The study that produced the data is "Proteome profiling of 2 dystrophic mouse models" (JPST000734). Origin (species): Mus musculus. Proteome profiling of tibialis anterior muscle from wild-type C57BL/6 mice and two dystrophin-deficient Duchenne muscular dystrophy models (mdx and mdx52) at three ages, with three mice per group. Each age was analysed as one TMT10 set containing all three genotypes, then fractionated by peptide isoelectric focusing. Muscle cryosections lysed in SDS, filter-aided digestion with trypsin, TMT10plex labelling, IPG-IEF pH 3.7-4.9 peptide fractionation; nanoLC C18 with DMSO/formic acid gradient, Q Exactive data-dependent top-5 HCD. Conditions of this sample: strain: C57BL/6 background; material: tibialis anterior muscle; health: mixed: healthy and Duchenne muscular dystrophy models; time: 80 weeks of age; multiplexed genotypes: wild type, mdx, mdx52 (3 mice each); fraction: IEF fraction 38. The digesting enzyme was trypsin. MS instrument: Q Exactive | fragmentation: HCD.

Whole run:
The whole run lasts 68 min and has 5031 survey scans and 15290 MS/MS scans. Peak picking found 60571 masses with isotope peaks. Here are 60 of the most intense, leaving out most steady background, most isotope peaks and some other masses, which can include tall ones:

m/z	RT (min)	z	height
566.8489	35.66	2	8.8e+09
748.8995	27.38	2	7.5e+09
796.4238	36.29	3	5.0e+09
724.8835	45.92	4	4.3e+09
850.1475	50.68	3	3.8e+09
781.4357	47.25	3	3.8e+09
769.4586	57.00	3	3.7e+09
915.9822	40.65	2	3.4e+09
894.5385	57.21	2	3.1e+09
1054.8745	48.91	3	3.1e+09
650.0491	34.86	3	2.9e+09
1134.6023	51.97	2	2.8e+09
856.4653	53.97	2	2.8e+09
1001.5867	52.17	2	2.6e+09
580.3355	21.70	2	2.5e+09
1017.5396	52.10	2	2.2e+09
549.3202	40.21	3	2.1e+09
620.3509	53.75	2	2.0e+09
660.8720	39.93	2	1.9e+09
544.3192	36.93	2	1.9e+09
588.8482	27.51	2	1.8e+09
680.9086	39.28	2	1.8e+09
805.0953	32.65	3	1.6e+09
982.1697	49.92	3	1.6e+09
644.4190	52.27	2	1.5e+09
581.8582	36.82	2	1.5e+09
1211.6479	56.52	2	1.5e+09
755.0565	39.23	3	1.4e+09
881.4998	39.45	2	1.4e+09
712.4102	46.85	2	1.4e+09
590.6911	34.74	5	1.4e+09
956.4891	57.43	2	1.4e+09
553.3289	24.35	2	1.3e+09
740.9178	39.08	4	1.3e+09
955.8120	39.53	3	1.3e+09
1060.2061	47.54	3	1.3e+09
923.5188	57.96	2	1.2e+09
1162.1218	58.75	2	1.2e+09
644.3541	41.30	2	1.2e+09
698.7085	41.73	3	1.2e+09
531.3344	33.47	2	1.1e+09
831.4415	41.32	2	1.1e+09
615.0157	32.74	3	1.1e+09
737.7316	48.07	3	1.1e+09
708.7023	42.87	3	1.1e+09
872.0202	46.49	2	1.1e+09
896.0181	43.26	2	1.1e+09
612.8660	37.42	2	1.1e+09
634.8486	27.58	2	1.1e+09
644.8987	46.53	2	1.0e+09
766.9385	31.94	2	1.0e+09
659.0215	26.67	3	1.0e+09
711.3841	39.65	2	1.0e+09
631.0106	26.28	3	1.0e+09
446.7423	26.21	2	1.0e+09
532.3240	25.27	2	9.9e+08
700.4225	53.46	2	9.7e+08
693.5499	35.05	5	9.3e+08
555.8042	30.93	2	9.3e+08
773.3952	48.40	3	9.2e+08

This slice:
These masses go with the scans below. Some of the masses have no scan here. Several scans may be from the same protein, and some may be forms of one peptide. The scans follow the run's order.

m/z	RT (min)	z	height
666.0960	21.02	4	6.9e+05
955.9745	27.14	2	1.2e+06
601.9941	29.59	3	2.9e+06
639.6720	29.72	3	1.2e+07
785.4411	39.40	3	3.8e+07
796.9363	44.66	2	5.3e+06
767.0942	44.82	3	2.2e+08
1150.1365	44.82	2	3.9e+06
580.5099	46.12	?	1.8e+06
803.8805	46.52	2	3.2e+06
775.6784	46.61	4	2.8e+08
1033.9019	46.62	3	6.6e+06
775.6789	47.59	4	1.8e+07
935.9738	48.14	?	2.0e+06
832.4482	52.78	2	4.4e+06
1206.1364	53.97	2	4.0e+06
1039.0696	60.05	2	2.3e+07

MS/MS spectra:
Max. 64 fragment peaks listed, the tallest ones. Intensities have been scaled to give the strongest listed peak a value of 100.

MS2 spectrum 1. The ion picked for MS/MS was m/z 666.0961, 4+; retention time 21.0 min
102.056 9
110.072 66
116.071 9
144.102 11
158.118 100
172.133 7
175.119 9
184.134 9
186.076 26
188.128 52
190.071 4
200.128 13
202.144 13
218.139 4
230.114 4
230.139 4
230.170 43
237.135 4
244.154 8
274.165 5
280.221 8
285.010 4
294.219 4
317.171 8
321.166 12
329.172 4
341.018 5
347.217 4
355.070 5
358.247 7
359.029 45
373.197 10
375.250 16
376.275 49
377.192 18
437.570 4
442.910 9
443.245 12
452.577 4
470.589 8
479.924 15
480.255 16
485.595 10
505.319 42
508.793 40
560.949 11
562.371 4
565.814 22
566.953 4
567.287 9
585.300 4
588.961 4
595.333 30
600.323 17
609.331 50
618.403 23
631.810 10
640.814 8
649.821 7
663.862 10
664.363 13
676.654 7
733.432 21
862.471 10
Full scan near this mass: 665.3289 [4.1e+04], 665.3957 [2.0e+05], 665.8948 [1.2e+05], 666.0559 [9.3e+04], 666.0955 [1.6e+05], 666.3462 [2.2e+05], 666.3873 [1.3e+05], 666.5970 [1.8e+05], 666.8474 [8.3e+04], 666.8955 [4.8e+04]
Putative peptide: [TMT6plex]-K[TMT6plex]QGEDNSHTQDTEDLEK[TMT6plex]
Probability correct: 0.99
From: Protein LYRIC (Mtdh, Q80WJ7)
Labelled peaks: 110.072 is imm. H, 609.331 is b7²⁺, 376.275 is y1, 230.170 is intact tag, 505.319 is y2, 508.793 is b5²⁺, 618.403 is y3, 565.814 is b6²⁺, 733.432 is y4, 600.323 is b7-H2O²⁺, 862.471 is y5, 102.056 is imm. E, 244.154 is y2-H2O²⁺, 358.247 is b2²⁺, 566.953 is b11³⁺, 294.219 is b1²⁺

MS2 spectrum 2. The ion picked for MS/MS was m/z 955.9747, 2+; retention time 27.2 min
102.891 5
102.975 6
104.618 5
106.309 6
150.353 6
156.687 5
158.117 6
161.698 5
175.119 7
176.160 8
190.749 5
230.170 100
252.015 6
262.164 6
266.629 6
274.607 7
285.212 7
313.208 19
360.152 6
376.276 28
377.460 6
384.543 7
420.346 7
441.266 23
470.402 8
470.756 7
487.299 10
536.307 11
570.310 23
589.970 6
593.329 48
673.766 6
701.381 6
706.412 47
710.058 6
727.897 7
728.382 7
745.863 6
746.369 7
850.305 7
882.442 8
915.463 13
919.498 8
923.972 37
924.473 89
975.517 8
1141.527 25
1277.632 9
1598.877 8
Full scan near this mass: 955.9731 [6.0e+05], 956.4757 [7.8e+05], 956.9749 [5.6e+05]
Putative peptide: [TMT6plex]-M[Oxidation]QEGTGSGPDIGC[Carbamidomethyl]K[TMT6plex]
Probability correct: 0.90
From: Immunoglobulin-like and fibronectin type III domain-containing protein 1 (Igfn1, Q3KNY0)
Labelled peaks: 230.170 is intact tag, 593.329 is y3, 706.412 is y4, 923.972 is precursor-CH4SO²⁺, 376.276 is y1, 1141.527 is b10-CH4SO, 441.266 is b2-CH4SO, 570.310 is b3-CH4SO, 536.307 is y2, 1277.632 is y11, 975.517 is y7, 728.382 is b5-CH4SO

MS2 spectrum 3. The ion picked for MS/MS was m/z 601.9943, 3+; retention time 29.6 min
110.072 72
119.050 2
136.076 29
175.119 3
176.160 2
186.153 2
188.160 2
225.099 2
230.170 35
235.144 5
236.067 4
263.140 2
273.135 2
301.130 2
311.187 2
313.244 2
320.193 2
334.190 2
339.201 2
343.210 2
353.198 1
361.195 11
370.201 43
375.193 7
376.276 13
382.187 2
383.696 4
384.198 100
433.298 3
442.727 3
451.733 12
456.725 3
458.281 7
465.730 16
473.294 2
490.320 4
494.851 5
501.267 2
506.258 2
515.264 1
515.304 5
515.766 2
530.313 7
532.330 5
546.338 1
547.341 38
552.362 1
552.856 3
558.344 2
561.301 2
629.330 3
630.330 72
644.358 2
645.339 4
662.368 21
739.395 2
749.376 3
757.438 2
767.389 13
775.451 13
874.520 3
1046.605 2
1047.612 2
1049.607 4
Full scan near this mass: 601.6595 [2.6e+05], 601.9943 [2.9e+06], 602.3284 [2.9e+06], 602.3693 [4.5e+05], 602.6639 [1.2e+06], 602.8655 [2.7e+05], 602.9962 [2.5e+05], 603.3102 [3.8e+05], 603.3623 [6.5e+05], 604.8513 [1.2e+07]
Putative peptide: [TMT6plex]-K[Succinyl]GDHYVLN[Deamidated]GNK[TMT6plex]
Probability correct: 0.90
From: Isovaleryl-CoA dehydrogenase, mitochondrial (Ivd, Q9JHI5)
Labelled peaks: 384.198 is b4²⁺, 110.072 is imm. H, 630.330 is b3, 547.341 is y3, 230.170 is intact tag, 136.076 is imm. Y, 662.368 is y4, 465.730 is b5²⁺, 376.276 is y1, 767.389 is b4, 775.451 is y5, 458.281 is b1, 375.193 is b4-H2O²⁺, 530.313 is y3-NH3, 235.144 is internal-YV-CO, 515.304 is b2, 490.320 is y2, 645.339 is y9²⁺, 749.376 is b4-H2O, 874.520 is y6, 456.725 is b5-H2O²⁺, 273.135 is internal-HY-CO, 739.395 is a4, 301.130 is internal-HY, 263.140 is internal-YV, 473.294 is y2-NH3, 506.258 is b6-H2O²⁺, 644.358 is y4-H2O, 515.766 is b6²⁺ 13C, 515.264 is b6²⁺

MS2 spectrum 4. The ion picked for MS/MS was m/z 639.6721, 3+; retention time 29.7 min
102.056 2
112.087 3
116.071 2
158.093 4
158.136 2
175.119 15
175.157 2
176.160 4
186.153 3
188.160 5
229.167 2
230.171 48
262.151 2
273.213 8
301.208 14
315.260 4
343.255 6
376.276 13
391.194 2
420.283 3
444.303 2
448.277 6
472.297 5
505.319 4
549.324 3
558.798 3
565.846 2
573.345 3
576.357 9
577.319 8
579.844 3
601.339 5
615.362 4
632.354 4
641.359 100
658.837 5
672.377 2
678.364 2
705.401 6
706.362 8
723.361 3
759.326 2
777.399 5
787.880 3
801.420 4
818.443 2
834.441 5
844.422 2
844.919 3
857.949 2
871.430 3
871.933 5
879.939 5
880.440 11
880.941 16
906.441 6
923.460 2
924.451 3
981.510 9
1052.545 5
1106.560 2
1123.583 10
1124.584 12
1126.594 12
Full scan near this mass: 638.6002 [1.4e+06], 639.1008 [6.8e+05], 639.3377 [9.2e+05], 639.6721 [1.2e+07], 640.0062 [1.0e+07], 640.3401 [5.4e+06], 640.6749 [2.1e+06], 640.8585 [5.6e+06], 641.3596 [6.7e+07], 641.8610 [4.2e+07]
Putative peptide: [TMT6plex]-LEEAEK[TMT6plex]AAD[Dehydrated]ESER
Probability correct: 0.70
Other contenders: [TMT6plex]-LEEAEK[TMT6plex]AADE[Dehydrated]SER (0.15); anything else (0.15)
From: Tropomyosin alpha-1 chain (Tpm1, P58771) (or a close relative)
Labelled peaks, taking the likeliest candidate: 230.171 is intact tag, 175.119 is y1, 343.255 is b1, 472.297 is b2, 601.339 is b3, 658.837 is y10²⁺, 315.260 is a1, 801.420 is b5, 615.362 is b7²⁺, 158.093 is y1-NH3, 579.844 is b6²⁺, 558.798 is y8²⁺, 112.087 is imm. R-NH3, 723.361 is y11²⁺, 573.345 is a3, 787.880 is y12²⁺, 759.326 is y7, 391.194 is y3, 672.377 is b4, 444.303 is a2, 102.056 is imm. E

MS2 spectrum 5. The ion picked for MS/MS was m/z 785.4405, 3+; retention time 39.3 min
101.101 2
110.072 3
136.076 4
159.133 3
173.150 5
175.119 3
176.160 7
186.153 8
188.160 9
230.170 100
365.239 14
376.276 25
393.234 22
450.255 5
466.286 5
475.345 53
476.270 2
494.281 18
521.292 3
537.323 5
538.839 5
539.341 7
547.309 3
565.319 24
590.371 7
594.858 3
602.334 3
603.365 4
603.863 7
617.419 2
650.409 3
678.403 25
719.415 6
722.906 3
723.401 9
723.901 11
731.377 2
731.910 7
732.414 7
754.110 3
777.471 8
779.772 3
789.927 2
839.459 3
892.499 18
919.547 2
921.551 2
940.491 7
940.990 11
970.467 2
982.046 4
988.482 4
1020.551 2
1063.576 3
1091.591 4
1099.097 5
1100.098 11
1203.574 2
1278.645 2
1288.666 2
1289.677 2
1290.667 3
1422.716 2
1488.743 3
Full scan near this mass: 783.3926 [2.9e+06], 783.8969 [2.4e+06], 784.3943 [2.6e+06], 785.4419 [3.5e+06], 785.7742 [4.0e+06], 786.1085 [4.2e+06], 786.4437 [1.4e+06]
Putative peptide: [TMT6plex]-YTALVDQEEK[TMT6plex]EDVK[TMT6plex]
Probability correct: 0.99
From: ATP synthase peripheral stalk subunit d, mitochondrial (Atp5pd, Q9DCX2)
Labelled peaks: 230.170 is intact tag, 475.345 is y2, 376.276 is y1, 678.403 is b4, 565.319 is b3, 393.234 is b1, 494.281 is b2, 892.499 is b6, 365.239 is a1, 940.990 is b12²⁺ 13C, 723.901 is y8-NH3²⁺ 13C, 723.401 is y8-NH3²⁺, 777.471 is b5, 732.414 is y8²⁺ 13C, 731.910 is y8²⁺, 590.371 is y3, 539.341 is y5²⁺ 13C, 940.491 is b12²⁺, 719.415 is y4, 538.839 is y5²⁺, 537.323 is a3, 466.286 is a2, 136.076 is imm. Y, 603.365 is y6²⁺, 722.906 is y8-H2O²⁺, 602.334 is internal-K[TMT6plex]ED, 650.409 is a4, 779.772 is precursor-NH3³⁺, 547.309 is b3-H2O, 731.377 is internal-EK[TMT6plex]ED, 1278.645 is b9, 1020.551 is b7, 476.270 is b2-H2O

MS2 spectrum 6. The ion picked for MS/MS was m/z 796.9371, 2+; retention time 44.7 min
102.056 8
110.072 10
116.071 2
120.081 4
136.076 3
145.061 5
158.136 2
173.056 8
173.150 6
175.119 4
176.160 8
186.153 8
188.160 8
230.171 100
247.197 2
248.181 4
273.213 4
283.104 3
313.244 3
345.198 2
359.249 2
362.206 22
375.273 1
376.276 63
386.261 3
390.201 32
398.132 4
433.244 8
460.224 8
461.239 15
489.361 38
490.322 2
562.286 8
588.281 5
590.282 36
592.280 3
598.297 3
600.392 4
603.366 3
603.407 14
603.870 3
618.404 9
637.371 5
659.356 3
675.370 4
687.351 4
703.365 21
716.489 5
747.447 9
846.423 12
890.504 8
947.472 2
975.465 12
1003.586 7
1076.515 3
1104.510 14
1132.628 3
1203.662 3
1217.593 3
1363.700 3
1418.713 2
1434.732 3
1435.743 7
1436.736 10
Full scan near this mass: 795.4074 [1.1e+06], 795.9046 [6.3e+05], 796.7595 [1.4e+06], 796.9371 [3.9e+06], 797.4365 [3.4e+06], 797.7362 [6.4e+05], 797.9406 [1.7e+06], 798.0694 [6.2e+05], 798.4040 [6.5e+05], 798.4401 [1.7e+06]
Putative peptide: [TMT6plex]-C[Carbamidomethyl]AELE[Methyl]EELK[TMT6plex]
Probability correct: 0.90
From: Tropomyosin alpha-1 chain (Tpm1, P58771)
Labelled peaks: 230.171 is intact tag, 376.276 is y1, 489.361 is y2, 590.282 is b3, 390.201 is b1, 362.206 is a1, 703.365 is b4, 461.239 is b2, 1104.510 is b7, 975.465 is b6, 846.423 is b5, 618.404 is y3, 747.447 is y4, 562.286 is a3, 890.504 is y5, 433.244 is a2, 102.056 is imm. E, 1003.586 is y6, 600.392 is y3-H2O, 675.370 is a4, 1076.515 is a7, 1203.662 is y8, 1132.628 is y7, 1217.593 is b8, 359.249 is y1-NH3, 947.472 is a6

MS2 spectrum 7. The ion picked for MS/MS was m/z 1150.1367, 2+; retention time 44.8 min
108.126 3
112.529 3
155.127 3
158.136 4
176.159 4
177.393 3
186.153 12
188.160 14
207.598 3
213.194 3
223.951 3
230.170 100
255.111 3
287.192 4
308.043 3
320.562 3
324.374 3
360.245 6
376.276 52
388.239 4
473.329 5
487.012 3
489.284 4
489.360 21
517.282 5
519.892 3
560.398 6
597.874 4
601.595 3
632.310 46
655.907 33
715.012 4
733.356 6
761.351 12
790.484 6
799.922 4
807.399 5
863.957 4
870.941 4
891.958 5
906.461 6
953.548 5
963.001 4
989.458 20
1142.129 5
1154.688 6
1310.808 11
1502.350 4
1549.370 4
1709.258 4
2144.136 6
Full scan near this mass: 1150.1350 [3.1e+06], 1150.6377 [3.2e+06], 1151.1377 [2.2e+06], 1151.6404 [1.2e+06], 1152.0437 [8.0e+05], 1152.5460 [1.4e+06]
Putative peptide: [TMT6plex]-GTEDELDK[TMT6plex]YSE[Methyl]ALK[TMT6plex]
Probability correct: 0.90
From: Tropomyosin alpha-1 chain (Tpm1, P58771) (or a close relative)
Labelled peaks: 230.170 is intact tag, 376.276 is y1, 632.310 is b4, 655.907 is y7²⁺, 489.360 is y2, 989.458 is b7, 761.351 is b5, 1310.808 is y7, 790.484 is y5, 560.398 is y3, 733.356 is a5, 360.245 is a2, 953.548 is y6, 517.282 is b3, 287.192 is b1, 489.284 is a3, 388.239 is b2

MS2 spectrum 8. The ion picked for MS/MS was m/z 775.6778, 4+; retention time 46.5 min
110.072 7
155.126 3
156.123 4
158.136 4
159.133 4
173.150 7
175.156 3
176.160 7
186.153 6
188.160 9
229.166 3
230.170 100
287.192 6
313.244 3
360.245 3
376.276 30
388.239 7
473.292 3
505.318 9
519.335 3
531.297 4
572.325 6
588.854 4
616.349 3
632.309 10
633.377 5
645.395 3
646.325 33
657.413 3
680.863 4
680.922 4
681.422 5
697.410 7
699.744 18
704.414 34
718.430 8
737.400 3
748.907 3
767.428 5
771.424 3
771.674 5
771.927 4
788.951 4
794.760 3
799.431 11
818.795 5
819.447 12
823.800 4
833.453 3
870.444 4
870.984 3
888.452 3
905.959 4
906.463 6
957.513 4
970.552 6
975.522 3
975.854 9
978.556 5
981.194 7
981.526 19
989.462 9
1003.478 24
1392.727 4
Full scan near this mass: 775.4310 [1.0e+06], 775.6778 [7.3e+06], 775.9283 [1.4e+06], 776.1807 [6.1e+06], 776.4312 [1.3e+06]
Compared with scan 7, the neutral mass is about 800.42 Da heavier. Shared peaks include that scan's b1, b2 and y1.
Putative peptide: [TMT6plex]-GTE[Methyl]DELDK[TMT6plex]YSEALK[TMT6plex]DAQEK[TMT6plex]
Probability correct: 0.85
Other contenders: anything else (0.15)
From: Tropomyosin alpha-1 chain (Tpm1, P58771) (or a close relative)
Labelled peaks: 230.170 is intact tag, 704.414 is y4, 646.325 is b4, 376.276 is y1, 1003.478 is b7, 699.744 is y12³⁺, 819.447 is y5, 799.431 is b15³⁺, 505.318 is y2, 388.239 is b2, 906.463 is b12²⁺ 13C, 287.192 is b1, 633.377 is y3, 818.795 is y15³⁺, 771.674 is precursor-NH3⁴⁺ 13C, 870.444 is b11²⁺, 588.854 is y6²⁺, 771.927 is precursor-NH3⁴⁺ 13C2, 905.959 is b12²⁺, 788.951 is y10²⁺, 531.297 is b3, 360.245 is a2, 888.452 is b6, 771.424 is precursor-NH3⁴⁺, 737.400 is internal-K[TMT6plex]YSE, 473.292 is internal-DK[TMT6plex], 657.413 is internal-ALK[TMT6plex]D, 645.395 is y7²⁺, 616.349 is y3-NH3

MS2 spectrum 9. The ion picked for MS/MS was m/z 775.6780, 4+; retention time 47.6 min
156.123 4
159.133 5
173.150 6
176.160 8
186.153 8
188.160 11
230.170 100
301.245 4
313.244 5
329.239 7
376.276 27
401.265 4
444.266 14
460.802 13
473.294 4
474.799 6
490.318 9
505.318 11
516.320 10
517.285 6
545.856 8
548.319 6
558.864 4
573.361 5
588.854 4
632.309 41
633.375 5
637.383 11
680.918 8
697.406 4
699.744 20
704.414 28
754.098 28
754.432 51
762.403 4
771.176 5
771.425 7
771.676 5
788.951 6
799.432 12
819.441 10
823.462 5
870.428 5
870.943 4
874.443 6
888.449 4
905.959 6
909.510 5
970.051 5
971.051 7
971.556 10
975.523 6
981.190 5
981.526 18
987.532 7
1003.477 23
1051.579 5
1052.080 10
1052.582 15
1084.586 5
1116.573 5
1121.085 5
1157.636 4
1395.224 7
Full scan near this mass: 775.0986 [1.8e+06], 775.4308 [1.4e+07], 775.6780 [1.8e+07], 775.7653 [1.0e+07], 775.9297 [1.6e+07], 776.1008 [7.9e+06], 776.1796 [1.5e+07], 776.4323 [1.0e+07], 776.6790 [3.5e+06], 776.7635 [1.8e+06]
Putative peptide: not identified

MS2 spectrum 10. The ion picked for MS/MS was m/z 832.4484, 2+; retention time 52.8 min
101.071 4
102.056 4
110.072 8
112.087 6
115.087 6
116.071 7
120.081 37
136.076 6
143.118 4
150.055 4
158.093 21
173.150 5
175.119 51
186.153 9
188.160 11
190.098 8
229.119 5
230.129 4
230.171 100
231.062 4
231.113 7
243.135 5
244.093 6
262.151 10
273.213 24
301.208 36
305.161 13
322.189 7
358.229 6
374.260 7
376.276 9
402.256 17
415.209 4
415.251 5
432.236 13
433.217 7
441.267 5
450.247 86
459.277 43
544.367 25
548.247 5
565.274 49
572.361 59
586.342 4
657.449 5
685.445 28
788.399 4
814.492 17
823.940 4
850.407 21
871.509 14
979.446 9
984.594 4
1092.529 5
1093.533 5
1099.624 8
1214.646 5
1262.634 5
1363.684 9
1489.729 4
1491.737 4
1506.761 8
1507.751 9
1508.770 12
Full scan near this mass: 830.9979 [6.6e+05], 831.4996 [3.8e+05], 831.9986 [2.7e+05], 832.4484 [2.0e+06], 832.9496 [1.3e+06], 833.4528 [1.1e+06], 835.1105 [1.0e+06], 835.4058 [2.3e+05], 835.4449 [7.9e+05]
Putative peptide: [TMT6plex]-ATGLIEGLDDQFR
Probability correct: 0.75
Other contenders: anything else (0.25)
Labelled peaks: 230.171 is intact tag, 450.247 is y3, 572.361 is b4, 175.119 is y1, 565.274 is y4, 459.277 is b3, 120.081 is imm. F, 301.208 is b1, 685.445 is b5, 544.367 is a4, 273.213 is a1, 850.407 is y7, 158.093 is y1-NH3, 814.492 is b6, 402.256 is b2, 871.509 is b7, 432.236 is y3-H2O, 305.161 is y2-NH3, 979.446 is y8, 1363.684 is y12, 1099.624 is b9, 433.217 is y3-NH3, 322.189 is y2, 374.260 is a2, 112.087 is imm. R-NH3, 244.093 is internal-DQ, 1214.646 is b10, 657.449 is a5, 229.119 is internal-LD, 1262.634 is y11, 1093.533 is y9 13C, 1092.529 is y9, 243.135 is internal-IE, 548.247 is y4-NH3, 441.267 is b3-H2O, 984.594 is b8, 102.056 is imm. E, 823.940 is precursor-NH3²⁺, 231.062 is internal-DD, 101.071 is imm. Q

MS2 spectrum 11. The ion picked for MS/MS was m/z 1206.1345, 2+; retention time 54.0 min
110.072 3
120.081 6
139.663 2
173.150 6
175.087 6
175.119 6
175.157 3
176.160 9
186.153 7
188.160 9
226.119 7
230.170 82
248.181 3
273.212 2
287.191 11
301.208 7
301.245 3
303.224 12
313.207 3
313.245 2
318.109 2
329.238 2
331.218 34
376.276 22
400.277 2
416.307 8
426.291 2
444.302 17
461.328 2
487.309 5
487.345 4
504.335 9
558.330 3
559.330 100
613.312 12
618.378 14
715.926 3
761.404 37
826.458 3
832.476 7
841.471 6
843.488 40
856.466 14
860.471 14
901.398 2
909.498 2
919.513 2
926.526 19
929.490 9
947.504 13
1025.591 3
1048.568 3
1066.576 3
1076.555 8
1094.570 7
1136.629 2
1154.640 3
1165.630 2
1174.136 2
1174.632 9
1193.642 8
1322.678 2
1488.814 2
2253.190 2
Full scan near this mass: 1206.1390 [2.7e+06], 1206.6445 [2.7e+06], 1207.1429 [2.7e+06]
Putative peptide: [TMT6plex]-TIDW[Oxidation]VSFVEVM[Oxidation]PQNQK[TMT6plex]
Probability correct: 0.90
From: ATP synthase peripheral stalk subunit d, mitochondrial (Atp5pd, Q9DCX2)
Labelled peaks: 559.330 is b3, 230.170 is intact tag, 843.488 is y5, 761.404 is b4, 331.218 is b1, 376.276 is y1, 926.526 is y6-CH4SO, 444.302 is b2, 860.471 is b5, 618.378 is y3, 947.504 is b6, 303.224 is a1, 504.335 is y2, 929.490 is b6-H2O, 1193.642 is b8, 416.307 is a2, 1076.555 is b7-H2O, 1094.570 is b7, 226.119 is internal-PQ, 832.476 is a5, 120.081 is imm. F, 487.309 is y2-NH3, 1025.591 is y7-CH4SO, 1066.576 is a7, 826.458 is y5-NH3, 1154.640 is y8-CH4SO, 1322.678 is b9, 318.109 is internal-DW[Oxidation], 919.513 is a6, 426.291 is b2-H2O, 1174.136 is precursor-CH4SO²⁺

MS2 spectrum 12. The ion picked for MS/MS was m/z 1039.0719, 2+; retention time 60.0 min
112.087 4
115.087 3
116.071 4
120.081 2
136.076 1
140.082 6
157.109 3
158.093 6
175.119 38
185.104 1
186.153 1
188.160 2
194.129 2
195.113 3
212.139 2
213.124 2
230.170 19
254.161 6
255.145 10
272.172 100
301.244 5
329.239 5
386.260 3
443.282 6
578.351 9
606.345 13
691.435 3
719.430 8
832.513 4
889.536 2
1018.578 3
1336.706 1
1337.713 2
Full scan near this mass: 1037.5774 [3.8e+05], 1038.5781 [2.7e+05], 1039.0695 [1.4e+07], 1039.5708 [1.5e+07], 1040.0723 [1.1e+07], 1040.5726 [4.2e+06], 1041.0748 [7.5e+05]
Putative peptide: [TMT6plex]-VGGYILGEFGNLIAGDPR
Probability correct: 0.99
From: AP-2 complex subunit alpha-1 (Ap2a1, P17426) (or a close relative)
Labelled peaks: 272.172 is y2, 175.119 is y1, 230.170 is intact tag, 606.345 is b4, 255.145 is y2-NH3, 578.351 is a4, 719.430 is b5, 254.161 is y2-H2O, 443.282 is b3, 158.093 is y1-NH3, 301.244 is a1, 329.239 is b1, 832.513 is b6, 112.087 is imm. R-NH3, 1018.578 is b8, 691.435 is a5, 386.260 is b2, 157.109 is y1-H2O, 889.536 is b7, 1337.713 is b11 13C, 120.081 is imm. F, 1336.706 is b11, 136.076 is imm. Y

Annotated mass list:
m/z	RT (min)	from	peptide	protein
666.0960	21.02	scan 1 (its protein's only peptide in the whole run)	[TMT6plex]-K[TMT6plex]QGEDNSHTQDTEDLEK[TMT6plex]	Mtdh (rests on one peptide)
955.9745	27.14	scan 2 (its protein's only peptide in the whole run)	[TMT6plex]-M[Oxidation]QEGTGSGPDIGC[Carbamidomethyl]K[TMT6plex]	Igfn1 (rests on one peptide)
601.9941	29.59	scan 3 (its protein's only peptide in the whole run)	[TMT6plex]-K[Succinyl]GDHYVLN[Deamidated]GNK[TMT6plex]	Ivd (rests on one peptide)
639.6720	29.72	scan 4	[TMT6plex]-LEEAEK[TMT6plex]AAD[Dehydrated]ESER (site uncertain)	Tpm1 (or a close relative)
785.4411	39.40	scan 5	[TMT6plex]-YTALVDQEEK[TMT6plex]EDVK[TMT6plex]	Atp5pd
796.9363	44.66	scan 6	[TMT6plex]-C[Carbamidomethyl]AELE[Methyl]EELK[TMT6plex]	Tpm1
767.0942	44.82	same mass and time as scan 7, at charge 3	[TMT6plex]-GTEDELDK[TMT6plex]YSE[Methyl]ALK[TMT6plex]	Tpm1 (or a close relative)
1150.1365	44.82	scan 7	[TMT6plex]-GTEDELDK[TMT6plex]YSE[Methyl]ALK[TMT6plex]	Tpm1 (or a close relative)
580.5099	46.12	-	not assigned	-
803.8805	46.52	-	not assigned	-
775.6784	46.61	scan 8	[TMT6plex]-GTE[Methyl]DELDK[TMT6plex]YSEALK[TMT6plex]DAQEK[TMT6plex]	Tpm1 (or a close relative)
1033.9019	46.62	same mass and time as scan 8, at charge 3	[TMT6plex]-GTE[Methyl]DELDK[TMT6plex]YSEALK[TMT6plex]DAQEK[TMT6plex]	Tpm1 (or a close relative)
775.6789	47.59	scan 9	not assigned	-
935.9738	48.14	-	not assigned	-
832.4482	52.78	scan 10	[TMT6plex]-ATGLIEGLDDQFR (uncertain)	-
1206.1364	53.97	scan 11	[TMT6plex]-TIDW[Oxidation]VSFVEVM[Oxidation]PQNQK[TMT6plex]	Atp5pd
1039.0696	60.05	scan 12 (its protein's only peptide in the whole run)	[TMT6plex]-VGGYILGEFGNLIAGDPR	Ap2a1 (or a close relative) (rests on one peptide)

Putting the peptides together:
- Scans 4, 6, 7 and 8: 4 peptides of Tropomyosin alpha-1 chain (Tpm1, P58771). These scans cover residues 52-70, 113-125 and 190-198 of its 284 residues. 3 of the peptides could also come from a close relative.
- Scans 5 and 11: 2 peptides of ATP synthase peripheral stalk subunit d, mitochondrial (Atp5pd, Q9DCX2). These scans cover residues 10-25 and 86-99 of its 161 residues.